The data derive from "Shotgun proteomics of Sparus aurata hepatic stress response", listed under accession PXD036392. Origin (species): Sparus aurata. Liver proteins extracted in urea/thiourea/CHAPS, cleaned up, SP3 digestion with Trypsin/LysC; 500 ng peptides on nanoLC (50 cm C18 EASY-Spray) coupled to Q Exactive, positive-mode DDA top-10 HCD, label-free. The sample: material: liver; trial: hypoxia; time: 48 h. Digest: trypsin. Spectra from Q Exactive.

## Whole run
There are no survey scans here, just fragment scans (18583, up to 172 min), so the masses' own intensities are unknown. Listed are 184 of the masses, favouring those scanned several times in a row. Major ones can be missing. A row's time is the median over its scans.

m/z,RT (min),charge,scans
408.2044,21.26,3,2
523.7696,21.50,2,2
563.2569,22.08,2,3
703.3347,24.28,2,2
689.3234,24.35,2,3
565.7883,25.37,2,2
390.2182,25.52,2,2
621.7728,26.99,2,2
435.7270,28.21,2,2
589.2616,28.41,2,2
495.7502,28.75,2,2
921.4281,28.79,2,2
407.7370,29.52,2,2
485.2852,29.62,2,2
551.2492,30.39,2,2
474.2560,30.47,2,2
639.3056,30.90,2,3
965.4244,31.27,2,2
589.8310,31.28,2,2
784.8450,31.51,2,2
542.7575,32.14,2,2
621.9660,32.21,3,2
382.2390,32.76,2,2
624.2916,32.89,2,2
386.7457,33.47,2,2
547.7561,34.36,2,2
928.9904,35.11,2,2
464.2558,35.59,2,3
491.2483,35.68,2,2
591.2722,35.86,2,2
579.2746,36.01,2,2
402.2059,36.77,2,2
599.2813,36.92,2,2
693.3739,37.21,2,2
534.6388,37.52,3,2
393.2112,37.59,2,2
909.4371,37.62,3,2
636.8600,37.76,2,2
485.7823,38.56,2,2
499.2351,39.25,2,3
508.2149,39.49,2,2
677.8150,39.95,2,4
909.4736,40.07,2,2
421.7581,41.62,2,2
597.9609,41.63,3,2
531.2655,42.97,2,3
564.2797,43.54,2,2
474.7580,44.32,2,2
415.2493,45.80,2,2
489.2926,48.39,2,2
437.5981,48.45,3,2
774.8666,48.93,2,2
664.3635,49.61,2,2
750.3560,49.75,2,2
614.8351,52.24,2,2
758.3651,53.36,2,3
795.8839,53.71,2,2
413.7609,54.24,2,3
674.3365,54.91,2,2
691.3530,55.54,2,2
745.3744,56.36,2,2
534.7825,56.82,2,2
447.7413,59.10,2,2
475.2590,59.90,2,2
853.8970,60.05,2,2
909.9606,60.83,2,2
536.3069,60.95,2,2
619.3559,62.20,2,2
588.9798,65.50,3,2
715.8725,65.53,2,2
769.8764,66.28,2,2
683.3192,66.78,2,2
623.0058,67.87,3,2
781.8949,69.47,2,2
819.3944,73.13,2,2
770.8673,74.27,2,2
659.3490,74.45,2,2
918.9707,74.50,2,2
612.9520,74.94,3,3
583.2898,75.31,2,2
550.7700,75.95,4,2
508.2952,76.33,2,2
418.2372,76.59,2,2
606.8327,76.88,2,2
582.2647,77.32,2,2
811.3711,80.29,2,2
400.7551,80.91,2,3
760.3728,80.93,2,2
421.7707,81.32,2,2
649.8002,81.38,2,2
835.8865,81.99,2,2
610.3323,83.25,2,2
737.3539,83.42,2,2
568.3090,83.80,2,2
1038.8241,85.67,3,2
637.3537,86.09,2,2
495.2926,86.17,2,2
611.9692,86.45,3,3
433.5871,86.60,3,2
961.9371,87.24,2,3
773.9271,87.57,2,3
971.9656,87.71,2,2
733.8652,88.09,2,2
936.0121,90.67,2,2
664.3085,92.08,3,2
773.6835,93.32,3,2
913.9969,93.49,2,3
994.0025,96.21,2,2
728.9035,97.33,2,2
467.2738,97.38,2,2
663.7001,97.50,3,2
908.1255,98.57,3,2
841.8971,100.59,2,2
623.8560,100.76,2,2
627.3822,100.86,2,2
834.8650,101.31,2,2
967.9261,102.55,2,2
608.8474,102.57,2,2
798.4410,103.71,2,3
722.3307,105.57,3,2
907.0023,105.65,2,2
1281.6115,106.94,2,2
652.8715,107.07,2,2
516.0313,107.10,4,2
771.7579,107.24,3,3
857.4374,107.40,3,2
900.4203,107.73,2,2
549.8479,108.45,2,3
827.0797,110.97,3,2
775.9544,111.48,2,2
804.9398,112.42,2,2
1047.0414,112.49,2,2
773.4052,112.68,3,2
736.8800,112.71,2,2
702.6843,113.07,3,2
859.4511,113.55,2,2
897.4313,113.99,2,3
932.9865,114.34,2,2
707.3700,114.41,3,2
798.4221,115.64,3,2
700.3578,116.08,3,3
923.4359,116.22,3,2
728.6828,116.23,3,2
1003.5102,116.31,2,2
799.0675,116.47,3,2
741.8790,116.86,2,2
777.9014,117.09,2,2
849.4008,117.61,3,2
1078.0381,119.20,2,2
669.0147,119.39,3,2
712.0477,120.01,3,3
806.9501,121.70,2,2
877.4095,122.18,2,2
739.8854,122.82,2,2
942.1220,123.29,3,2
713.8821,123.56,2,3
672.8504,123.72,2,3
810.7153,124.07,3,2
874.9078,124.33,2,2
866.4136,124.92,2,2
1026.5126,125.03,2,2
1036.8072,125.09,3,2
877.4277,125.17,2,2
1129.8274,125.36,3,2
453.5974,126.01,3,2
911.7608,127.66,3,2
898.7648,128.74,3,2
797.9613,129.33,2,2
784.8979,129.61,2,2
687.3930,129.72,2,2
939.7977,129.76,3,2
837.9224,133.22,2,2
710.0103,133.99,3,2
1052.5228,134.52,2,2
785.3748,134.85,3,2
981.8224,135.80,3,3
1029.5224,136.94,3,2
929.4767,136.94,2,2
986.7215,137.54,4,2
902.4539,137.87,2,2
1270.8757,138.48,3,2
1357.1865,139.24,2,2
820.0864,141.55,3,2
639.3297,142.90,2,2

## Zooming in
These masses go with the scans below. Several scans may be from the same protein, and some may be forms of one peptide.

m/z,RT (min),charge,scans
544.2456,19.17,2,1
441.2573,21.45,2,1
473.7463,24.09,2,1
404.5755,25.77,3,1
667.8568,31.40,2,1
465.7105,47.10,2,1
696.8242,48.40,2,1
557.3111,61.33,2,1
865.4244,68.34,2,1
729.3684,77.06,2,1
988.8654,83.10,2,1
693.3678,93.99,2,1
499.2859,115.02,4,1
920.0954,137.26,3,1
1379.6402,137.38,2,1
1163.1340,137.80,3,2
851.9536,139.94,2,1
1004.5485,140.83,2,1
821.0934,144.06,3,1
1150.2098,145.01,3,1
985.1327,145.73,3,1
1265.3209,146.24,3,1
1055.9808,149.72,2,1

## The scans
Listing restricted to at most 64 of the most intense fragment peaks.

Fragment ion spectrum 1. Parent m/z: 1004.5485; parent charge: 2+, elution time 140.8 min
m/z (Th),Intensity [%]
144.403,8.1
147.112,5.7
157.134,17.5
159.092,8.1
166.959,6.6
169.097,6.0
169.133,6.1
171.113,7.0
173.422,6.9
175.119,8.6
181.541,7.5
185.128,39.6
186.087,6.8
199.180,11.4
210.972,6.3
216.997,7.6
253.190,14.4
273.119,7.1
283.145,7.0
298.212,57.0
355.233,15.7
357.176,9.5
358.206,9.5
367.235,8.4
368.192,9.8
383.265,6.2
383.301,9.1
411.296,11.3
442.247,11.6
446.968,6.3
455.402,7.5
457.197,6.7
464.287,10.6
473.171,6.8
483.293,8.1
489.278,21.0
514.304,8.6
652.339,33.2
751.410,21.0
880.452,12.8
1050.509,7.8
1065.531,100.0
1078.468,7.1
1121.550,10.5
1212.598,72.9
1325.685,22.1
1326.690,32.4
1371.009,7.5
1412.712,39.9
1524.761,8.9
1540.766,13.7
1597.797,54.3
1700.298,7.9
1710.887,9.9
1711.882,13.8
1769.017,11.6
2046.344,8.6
Possible peptides:
1. LAIIGQSLFGQEVYSNLR | secure
Source protein: 10-formyltetrahydrofolate dehydrogenase (ALDH1L2, A0A671WGF7)
What each peak is: 157.134 a2, 171.113 internal IG, 175.119 y1, 185.128 b2, 186.087 internal GQ, 273.119 internal GQS, 298.212 b3, 355.233 internal AIIG, 357.176 internal QEV, 383.301 a4, 411.296 b4, 489.278 y4, 652.339 y5, 751.410 y6, 880.452 y7, 1065.531 y9, 1212.598 y10, 1325.685 y11, 1326.690 y11 M+1, 1412.712 y12, 1540.766 y13, 1597.797 y14, 1710.887 y15, 1711.882 y15 M+1

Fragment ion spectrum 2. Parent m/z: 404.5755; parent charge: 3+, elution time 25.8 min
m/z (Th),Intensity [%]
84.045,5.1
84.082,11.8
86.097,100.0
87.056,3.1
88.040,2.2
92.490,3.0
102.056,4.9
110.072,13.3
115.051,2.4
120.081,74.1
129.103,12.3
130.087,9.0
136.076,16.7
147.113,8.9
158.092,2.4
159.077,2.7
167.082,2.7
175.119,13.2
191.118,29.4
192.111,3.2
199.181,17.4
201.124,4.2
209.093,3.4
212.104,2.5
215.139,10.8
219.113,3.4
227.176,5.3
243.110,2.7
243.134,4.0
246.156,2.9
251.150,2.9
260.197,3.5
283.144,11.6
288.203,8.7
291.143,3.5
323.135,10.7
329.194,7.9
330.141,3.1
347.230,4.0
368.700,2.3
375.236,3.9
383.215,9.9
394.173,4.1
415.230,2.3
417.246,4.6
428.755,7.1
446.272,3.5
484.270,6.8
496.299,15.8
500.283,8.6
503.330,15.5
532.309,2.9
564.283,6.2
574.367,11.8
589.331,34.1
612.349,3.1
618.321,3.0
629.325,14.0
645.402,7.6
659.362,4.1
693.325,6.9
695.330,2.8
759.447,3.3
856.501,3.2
Possible peptides:
1. LIEPNAAVTRK | secure
Source protein: 4-hydroxy-2-oxoglutarate aldolase, mitochondrial (HOGA1, A0A671WT36)
What each peak is: 84.045 imm(E-H2O), 84.082 imm(K-NH3), 86.097 imm(L/I), 87.056 imm(N), 102.056 imm(E), 129.103 y1-H2O, 130.087 y1-NH3, 147.113 y1, 199.181 a2, 227.176 b2, 428.755 y8++, 484.270 y9-H2O++, 503.330 y4, 574.367 y5, 645.402 y6, 759.447 y7, 856.501 y8

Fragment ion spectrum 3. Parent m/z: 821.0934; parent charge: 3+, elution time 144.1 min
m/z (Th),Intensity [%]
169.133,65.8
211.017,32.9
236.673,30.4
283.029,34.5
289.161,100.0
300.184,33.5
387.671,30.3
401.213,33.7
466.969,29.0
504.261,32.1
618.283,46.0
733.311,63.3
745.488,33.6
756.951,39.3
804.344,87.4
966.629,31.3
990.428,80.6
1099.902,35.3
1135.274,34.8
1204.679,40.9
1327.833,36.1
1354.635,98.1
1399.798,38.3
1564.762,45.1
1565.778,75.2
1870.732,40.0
Possible peptides:
1. GVFPVLFHPLPAPVWADDVDNR | probable
Source protein: Pyruvate kinase (PKLR, A0A671X2A5)
What each peak is: 289.161 y2, 401.213 b4, 618.283 y5, 733.311 y6, 804.344 y7, 990.428 y8, 1204.679 b11, 1354.635 y12, 1564.762 y14, 1565.778 y14 M+1

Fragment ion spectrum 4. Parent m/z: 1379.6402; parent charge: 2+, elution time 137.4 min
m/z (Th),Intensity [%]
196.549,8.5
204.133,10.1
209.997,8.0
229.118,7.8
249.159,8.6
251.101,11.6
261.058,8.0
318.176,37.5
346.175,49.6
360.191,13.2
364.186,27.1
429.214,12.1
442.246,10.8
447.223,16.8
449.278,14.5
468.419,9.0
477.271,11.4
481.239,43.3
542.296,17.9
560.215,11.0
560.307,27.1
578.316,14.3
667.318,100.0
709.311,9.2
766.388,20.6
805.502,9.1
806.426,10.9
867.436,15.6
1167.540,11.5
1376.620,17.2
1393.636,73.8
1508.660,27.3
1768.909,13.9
Possible peptides:
1. LSYITLDTDDIDPEGNETVWYNGK | secure
Source protein: Dimethylglycine dehydrogenase, mitochondrial (DMGDH, A0A671VKX2)
What each peak is: 204.133 y2, 229.118 internal LD, 251.101 internal SY, 318.176 y3, 346.175 b3-H2O, 364.186 b3, 449.278 a4, 477.271 b4, 481.239 y4, 560.307 b5-H2O, 578.316 b5, 667.318 y5, 766.388 y6, 806.426 b7, 867.436 y7, 1167.540 y10, 1393.636 y12, 1508.660 y13

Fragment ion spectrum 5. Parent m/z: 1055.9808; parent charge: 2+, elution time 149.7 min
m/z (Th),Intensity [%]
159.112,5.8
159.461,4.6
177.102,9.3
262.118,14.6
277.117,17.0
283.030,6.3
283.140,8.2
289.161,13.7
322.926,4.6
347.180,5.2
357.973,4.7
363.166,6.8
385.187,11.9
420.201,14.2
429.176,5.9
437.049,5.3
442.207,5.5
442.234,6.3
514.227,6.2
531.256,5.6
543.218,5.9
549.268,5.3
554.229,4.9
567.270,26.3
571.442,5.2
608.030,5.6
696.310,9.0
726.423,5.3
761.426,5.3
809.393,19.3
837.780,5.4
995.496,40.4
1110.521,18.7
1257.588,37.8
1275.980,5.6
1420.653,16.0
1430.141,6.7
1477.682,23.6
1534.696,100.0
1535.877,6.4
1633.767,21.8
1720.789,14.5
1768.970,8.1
Possible peptides:
1. GGFESVGGYFDSVLEFMGGR | secure
Source protein: Group XIIB secretory phospholipase A2-like protein (PLA2G12B, A0A671TP37)
What each peak is: 262.118 b3, 277.117 internal FE, 289.161 y3, 420.201 y4, 567.270 y5, 696.310 y6, 809.393 y7, 995.496 y9, 1110.521 y10, 1257.588 y11, 1420.653 y12, 1477.682 y13, 1534.696 y14, 1633.767 y15, 1720.789 y16

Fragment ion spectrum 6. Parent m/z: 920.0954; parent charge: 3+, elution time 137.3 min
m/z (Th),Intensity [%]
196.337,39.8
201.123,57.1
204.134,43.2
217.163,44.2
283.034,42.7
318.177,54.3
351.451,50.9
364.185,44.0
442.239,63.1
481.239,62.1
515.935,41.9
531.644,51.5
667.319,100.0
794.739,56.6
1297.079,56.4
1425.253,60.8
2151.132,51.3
Same neutral mass as scan 4, at another charge and at about the same time. The peaks in common include that scan's b3, y2, y3, y4 and y5.
Possible peptides:
1. LSYITLDTDDIDPEGNETVWYNGK | probable
Source protein: Dimethylglycine dehydrogenase, mitochondrial (DMGDH, A0A671VKX2)
What each peak is: 201.123 b2, 204.134 y2, 318.177 y3, 364.185 b3, 481.239 y4, 667.319 y5

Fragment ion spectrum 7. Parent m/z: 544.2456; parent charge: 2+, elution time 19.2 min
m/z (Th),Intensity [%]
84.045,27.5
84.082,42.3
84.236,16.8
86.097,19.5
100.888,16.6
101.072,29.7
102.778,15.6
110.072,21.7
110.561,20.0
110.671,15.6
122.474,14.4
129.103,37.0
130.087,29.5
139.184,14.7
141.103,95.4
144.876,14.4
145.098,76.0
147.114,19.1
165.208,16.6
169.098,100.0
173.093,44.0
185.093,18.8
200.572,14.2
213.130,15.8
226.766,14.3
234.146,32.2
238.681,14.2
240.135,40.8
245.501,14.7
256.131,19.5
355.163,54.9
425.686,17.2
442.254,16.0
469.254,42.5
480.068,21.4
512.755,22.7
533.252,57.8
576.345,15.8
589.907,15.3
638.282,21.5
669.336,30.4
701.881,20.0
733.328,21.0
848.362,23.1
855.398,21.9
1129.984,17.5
Possible peptides:
1. PAADAEPGM[+15.9949]GR | probable
Source protein: Extended synaptotagmin 1 (ESYT1, A0A671VN36)
What each peak is: 84.045 imm(E-H2O), 141.103 a2, 169.098 b2, 240.135 b3, 355.163 b4, 469.254 y5-CH4SO, 533.252 y5, 669.336 y7-CH4SO, 733.328 y7, 848.362 y8, 855.398 y9-CH4SO

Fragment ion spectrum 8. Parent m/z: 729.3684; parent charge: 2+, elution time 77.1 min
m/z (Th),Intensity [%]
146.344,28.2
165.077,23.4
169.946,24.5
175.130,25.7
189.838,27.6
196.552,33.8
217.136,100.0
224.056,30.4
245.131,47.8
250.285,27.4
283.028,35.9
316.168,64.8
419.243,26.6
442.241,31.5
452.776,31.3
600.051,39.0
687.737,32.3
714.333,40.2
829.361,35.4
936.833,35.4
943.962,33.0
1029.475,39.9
Possible peptides:
1. MIALSIDSVEDHK | probable
Source protein: Peroxiredoxin-6 (prdx6, A0A671V7L5)
What each peak is: 217.136 a2, 245.131 b2, 316.168 b3, 714.333 y6, 829.361 y7, 1029.475 y9

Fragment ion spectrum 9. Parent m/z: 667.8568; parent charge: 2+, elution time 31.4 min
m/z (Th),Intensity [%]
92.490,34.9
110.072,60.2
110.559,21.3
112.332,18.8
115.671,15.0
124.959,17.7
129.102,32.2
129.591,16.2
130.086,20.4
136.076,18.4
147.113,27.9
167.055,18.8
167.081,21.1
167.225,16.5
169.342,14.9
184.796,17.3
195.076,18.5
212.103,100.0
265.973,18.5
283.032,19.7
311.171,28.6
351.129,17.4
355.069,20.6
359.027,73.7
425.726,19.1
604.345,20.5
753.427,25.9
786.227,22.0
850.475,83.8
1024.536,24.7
Possible peptides:
1. PNVSSPPPNLANK | probable
Source protein: Splicing factor proline/glutamine-rich (sfpq, A0A671YVS8)
What each peak is: 129.102 y1-H2O, 130.086 y1-NH3, 147.113 y1, 195.076 b2-NH3, 212.103 b2, 311.171 b3, 753.427 y7, 850.475 y8, 1024.536 y10

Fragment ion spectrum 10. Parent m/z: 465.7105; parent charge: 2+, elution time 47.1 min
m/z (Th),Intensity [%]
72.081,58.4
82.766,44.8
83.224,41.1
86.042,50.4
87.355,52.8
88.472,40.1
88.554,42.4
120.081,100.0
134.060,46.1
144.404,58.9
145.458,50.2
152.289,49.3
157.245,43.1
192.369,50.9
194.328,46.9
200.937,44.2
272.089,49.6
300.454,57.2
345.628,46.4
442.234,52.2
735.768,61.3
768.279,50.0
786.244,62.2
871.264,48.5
Possible peptides: unidentified

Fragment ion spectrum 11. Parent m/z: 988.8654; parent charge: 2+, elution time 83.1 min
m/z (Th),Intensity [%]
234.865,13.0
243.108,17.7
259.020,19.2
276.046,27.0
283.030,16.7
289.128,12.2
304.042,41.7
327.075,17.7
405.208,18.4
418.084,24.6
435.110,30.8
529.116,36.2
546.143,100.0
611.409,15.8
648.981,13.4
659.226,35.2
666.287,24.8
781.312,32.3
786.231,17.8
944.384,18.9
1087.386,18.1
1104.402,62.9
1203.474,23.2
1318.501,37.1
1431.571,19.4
Possible peptides:
1. C[+39.9949]C[+57.0215]NQLDVC[+57.0215]YDTC[+57.0215]GSNK | probable
Source protein: Group XIIB secretory phospholipase A2-like protein (PLA2G12B, A0A671TP37)
What each peak is: 243.108 internal NQ, 276.046 a2, 304.042 b2, 405.208 y4, 418.084 b3, 529.116 b4-NH3, 546.143 b4, 659.226 b5, 666.287 y6, 781.312 y7, 944.384 y8, 1087.386 y9-NH3, 1104.402 y9, 1203.474 y10, 1318.501 y11

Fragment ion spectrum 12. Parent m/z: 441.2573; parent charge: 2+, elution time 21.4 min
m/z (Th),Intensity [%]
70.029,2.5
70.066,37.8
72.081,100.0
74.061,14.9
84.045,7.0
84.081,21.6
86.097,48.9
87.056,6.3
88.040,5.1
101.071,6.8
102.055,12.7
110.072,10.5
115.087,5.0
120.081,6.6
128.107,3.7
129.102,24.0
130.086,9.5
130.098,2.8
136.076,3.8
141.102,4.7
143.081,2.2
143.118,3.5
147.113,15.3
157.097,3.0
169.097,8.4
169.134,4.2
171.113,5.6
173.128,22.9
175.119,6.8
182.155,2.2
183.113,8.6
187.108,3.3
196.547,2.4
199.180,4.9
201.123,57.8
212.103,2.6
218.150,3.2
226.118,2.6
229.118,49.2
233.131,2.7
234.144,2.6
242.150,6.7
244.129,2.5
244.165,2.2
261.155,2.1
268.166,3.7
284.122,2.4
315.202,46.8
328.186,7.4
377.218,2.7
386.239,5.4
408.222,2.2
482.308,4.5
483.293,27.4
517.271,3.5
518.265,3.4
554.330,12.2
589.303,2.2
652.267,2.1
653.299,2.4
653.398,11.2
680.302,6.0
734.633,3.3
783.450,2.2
Possible peptides:
1. VEVAPAPAK | secure
Source protein: H15 domain-containing protein (A0A671VCQ2)
What each peak is: 70.066 imm(P), 72.081 imm(V), 84.045 imm(E-H2O), 84.081 imm(K-NH3), 102.055 imm(E), 129.102 y1-H2O, 130.086 y1-NH3, 141.102 internal AP-CO, 143.118 internal VA-CO, 147.113 y1, 169.097 internal AP, 171.113 internal VA, 201.123 a2, 218.150 y2, 229.118 b2, 242.150 y5++, 268.166 internal VAP, 315.202 y3, 328.186 b3, 386.239 y4, 483.293 y5, 554.330 y6, 653.398 y7

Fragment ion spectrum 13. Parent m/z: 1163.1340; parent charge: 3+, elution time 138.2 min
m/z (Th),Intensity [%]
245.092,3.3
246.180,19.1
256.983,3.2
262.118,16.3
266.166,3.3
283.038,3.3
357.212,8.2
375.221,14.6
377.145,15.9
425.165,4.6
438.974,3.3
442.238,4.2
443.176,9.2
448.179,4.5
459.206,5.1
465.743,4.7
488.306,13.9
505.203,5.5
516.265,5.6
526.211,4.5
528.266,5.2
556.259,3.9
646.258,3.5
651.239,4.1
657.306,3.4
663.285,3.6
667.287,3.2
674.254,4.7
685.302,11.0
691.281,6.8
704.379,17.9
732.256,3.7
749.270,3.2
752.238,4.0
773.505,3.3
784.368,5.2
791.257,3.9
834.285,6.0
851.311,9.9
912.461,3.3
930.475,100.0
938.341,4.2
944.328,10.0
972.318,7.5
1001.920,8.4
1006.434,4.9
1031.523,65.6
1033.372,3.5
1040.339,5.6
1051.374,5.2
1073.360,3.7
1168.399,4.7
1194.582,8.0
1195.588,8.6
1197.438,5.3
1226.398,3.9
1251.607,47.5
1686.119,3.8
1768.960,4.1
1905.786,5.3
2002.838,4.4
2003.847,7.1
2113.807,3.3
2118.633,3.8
Possible peptides: unknown

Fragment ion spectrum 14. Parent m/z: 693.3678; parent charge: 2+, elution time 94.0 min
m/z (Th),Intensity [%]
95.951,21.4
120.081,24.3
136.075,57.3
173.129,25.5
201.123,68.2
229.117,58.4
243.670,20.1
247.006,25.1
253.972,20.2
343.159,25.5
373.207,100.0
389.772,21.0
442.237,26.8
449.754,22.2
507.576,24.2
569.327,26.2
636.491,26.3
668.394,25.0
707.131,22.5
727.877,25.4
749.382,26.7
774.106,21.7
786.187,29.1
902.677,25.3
Possible peptides:
1. VENFDLVPVPEK | probable
Source protein: Gelsolin (GSN, A0A671YZN2)
What each peak is: 120.081 imm(F), 201.123 a2, 229.117 b2, 343.159 b3, 373.207 y3, 569.327 y5, 668.394 y6

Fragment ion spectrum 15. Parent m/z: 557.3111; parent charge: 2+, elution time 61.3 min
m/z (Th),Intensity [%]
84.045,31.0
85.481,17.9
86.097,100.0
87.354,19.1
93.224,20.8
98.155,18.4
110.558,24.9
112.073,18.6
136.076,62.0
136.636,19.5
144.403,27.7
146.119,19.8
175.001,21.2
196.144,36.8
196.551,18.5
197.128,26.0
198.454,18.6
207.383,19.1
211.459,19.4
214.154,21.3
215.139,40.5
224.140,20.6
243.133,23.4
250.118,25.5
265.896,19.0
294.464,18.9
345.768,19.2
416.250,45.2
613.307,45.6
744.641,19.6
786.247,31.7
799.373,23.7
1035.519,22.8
Possible peptides:
1. LEINDLPATK | uncertain
Source protein: 26S proteasome non-ATPase regulatory subunit 13 (PSMD13, A0A671WTY6), if the peptide is right
What each peak is: 84.045 imm(E-H2O), 86.097 imm(L/I), 215.139 a2, 243.133 b2, 416.250 y4

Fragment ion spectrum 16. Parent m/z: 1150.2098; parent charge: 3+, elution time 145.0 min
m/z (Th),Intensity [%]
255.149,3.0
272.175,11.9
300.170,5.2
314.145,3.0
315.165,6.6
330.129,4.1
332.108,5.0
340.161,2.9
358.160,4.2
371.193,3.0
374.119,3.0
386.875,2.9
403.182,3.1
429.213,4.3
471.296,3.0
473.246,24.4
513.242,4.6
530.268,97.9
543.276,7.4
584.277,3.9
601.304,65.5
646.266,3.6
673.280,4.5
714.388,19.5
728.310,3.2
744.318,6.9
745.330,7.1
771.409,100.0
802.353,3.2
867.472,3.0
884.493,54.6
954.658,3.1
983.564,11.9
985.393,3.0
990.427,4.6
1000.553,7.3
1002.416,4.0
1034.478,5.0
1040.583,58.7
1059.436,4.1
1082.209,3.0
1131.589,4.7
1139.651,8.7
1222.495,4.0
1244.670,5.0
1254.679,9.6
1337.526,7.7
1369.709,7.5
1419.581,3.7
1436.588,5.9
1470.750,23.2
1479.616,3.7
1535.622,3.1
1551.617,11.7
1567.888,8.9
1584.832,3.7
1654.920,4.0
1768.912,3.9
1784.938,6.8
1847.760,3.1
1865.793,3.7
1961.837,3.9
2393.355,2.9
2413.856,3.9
Possible peptides: unidentified

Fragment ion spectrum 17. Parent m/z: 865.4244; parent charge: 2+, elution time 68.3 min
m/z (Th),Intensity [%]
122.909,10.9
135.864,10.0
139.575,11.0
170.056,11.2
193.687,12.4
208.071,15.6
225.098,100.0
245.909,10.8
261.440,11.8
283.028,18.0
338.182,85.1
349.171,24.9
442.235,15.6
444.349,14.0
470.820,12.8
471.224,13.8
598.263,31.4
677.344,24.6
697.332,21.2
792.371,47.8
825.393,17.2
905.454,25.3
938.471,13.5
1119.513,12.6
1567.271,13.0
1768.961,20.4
Possible peptides:
1. NITNSHSALRNSMER | uncertain
Source protein: LIM domain and actin binding 1a (lima1a, A0A671V811), if the peptide is right
What each peak is: 792.371 y6, 825.393 b8, 905.454 y7, 938.471 b9

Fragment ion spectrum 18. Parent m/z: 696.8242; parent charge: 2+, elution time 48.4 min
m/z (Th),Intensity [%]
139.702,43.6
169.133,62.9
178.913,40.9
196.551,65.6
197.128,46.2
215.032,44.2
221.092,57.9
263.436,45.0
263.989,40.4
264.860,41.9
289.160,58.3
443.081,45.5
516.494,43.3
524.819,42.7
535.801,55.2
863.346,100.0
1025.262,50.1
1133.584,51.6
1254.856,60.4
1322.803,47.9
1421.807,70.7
Possible peptides:
1. YGIPVTDENDNR | probable
Source protein: Sideroflexin-3 (SFXN3, A0A671YSX9)
What each peak is: 221.092 b2, 289.160 y2, 863.346 y7

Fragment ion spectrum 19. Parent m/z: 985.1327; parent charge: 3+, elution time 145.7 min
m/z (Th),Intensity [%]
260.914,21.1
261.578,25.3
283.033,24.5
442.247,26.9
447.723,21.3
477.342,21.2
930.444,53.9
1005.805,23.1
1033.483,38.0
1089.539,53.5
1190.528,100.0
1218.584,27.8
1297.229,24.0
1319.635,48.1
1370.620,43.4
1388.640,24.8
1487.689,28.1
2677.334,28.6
Possible peptides:
1. [-17.0265]-QVDRPGFFMEPTVFTEVEDHMFIAK | probable
Source protein: 10-formyltetrahydrofolate dehydrogenase (ALDH1L2, A0A671WGF7)
What each peak is: 930.444 b8, 1089.539 y9, 1190.528 b10, 1218.584 y10, 1319.635 y11, 1370.620 b12-H2O, 1388.640 b12, 1487.689 b13

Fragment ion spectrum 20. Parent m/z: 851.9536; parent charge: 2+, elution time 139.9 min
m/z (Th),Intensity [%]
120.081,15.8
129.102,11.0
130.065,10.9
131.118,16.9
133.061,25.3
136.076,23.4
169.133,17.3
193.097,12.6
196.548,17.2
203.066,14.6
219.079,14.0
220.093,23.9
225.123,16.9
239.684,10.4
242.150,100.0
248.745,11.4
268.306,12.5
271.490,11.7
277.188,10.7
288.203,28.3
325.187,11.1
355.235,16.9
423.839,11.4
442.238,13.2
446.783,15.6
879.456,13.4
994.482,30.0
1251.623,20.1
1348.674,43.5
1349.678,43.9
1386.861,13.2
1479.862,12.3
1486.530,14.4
Possible peptides:
1. IQLPTGVDAYLEDLR | probable
Source protein: Complement component 5 (c5, A0A671TKG8)
What each peak is: 136.076 imm(Y), 225.123 b2-NH3, 242.150 b2, 288.203 y2, 355.235 b3, 879.456 y7, 994.482 y8, 1251.623 y11, 1348.674 y12, 1349.678 y12 M+1

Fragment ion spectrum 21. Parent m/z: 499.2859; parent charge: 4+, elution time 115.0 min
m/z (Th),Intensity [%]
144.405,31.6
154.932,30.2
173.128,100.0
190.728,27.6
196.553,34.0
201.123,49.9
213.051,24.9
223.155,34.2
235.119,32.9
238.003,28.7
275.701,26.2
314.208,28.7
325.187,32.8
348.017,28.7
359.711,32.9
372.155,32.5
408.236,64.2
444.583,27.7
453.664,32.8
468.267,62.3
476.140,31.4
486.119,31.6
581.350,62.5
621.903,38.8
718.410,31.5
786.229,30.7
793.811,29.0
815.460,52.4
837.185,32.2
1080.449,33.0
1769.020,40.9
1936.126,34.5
Possible peptides:
1. SLLAPLNLEIDPHIHGVR | probable
Source protein: a variant or close relative of Cytoskeletal type II keratin 8 (A0A1S6JYS2)
What each peak is: 173.128 a2, 201.123 b2, 314.208 b3, 325.187 internal PLN, 359.711 y6++, 408.236 y7++, 468.267 y4, 581.350 y5, 718.410 y6, 815.460 y7

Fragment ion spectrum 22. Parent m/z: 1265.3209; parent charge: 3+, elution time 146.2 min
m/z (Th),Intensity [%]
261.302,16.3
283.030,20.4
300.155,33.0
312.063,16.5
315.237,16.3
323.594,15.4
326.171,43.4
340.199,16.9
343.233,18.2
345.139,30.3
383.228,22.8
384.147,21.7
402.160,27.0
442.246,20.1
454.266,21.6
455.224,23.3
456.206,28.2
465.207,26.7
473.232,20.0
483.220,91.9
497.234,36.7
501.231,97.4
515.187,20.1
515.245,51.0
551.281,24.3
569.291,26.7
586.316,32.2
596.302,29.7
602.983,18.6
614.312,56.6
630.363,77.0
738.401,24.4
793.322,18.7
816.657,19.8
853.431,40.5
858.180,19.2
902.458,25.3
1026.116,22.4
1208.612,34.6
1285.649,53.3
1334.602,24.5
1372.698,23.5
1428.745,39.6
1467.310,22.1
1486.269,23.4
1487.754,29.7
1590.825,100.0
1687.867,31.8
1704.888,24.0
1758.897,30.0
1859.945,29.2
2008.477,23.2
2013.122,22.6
Possible peptides:
1. VGSAADIPLDIGELDLNQLTASLTTPSGREEPC[+57.0215]LLK | probable
Source protein: Filamin A (flna, A0A671TL89)
What each peak is: 300.155 internal ADI, 326.171 internal DIP, 345.139 internal SAAD, 473.232 a6, 483.220 b6-H2O, 501.231 b6, 551.281 y9++, 586.316 a7, 596.302 b7-H2O, 614.312 b7, 630.363 y5, 1285.649 y11, 1487.754 y13, 1590.825 y29++, 1687.867 y15, 1704.888 y31++, 1758.897 y16, 1859.945 y17

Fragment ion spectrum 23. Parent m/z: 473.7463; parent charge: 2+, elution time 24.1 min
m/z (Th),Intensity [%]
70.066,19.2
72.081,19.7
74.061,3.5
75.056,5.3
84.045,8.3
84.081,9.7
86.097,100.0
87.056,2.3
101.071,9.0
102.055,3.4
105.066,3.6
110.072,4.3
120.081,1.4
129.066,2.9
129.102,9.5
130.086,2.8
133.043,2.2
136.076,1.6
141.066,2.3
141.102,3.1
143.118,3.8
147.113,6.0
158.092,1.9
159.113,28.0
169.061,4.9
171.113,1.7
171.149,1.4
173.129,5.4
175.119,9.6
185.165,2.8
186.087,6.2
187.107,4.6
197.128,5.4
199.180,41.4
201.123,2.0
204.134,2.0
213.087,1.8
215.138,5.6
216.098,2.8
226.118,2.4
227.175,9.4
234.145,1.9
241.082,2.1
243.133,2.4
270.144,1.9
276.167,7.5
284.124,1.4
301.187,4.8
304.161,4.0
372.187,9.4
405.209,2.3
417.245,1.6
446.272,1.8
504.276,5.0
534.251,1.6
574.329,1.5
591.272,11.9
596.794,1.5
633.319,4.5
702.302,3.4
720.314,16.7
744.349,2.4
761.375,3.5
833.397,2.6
Possible peptides:
1. LLEGEETR | secure
Source protein: a variant or close relative of Cytoskeletal type II keratin 8 (A0A1S6JYS2)
What each peak is: 74.061 imm(T), 84.045 imm(E-H2O), 86.097 imm(L/I), 102.055 imm(E), 158.092 y1-NH3, 175.119 y1, 199.180 a2, 215.138 internal LE-CO, 227.175 b2, 243.133 internal LE, 276.167 y2, 405.209 y3, 534.251 y4, 591.272 y5, 702.302 y6-H2O, 720.314 y6, 833.397 y7

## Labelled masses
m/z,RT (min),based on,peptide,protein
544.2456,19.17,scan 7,PAADAEPGM[+15.9949]GR,ESYT1
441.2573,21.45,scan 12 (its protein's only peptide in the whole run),VEVAPAPAK,H15 domain-containing protein (A0A671VCQ2) (rests on one peptide)
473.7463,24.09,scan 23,LLEGEETR,a variant or close relative of Cytoskeletal type II keratin 8 (A0A1S6JYS2)
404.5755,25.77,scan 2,LIEPNAAVTRK,HOGA1
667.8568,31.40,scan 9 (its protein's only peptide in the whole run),PNVSSPPPNLANK,sfpq (rests on one peptide)
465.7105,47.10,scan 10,not assigned,-
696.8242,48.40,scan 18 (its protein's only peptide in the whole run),YGIPVTDENDNR,SFXN3 (rests on one peptide)
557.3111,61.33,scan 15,LEINDLPATK (uncertain),"PSMD13, if the peptide is right"
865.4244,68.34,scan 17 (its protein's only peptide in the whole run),NITNSHSALRNSMER (uncertain),"lima1a, if the peptide is right (rests on one peptide)"
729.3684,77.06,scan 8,MIALSIDSVEDHK,prdx6
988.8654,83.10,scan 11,C[+39.9949]C[+57.0215]NQLDVC[+57.0215]YDTC[+57.0215]GSNK,PLA2G12B
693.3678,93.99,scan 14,VENFDLVPVPEK,GSN
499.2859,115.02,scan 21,SLLAPLNLEIDPHIHGVR,a variant or close relative of Cytoskeletal type II keratin 8 (A0A1S6JYS2)
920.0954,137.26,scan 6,LSYITLDTDDIDPEGNETVWYNGK,DMGDH
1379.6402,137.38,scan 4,LSYITLDTDDIDPEGNETVWYNGK,DMGDH
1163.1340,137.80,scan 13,not assigned,-
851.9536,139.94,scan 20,IQLPTGVDAYLEDLR,Complement component 5 (A0A671TKG8)
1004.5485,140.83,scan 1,LAIIGQSLFGQEVYSNLR,ALDH1L2
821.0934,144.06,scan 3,GVFPVLFHPLPAPVWADDVDNR,PKLR
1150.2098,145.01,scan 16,not assigned,-
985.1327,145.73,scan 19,[-17.0265]-QVDRPGFFMEPTVFTEVEDHMFIAK,ALDH1L2
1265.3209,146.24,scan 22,VGSAADIPLDIGELDLNQLTASLTTPSGREEPC[+57.0215]LLK,flna
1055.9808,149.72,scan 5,GGFESVGGYFDSVLEFMGGR,PLA2G12B

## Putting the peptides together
- Scans 1 and 19: 2 peptides of 10-formyltetrahydrofolate dehydrogenase (ALDH1L2, A0A671WGF7). These scans cover residues 25-42 and 799-823 of its 923 residues.
- Scans 5 and 11: 2 peptides of Group XIIB secretory phospholipase A2-like protein (PLA2G12B, A0A671TP37). These scans cover residues 60-79 and 130-145 of its 213 residues.
- Scans 21 and 23: 2 peptides of Cytoskeletal type II keratin 8 (A0A1S6JYS2) or of its close relatives.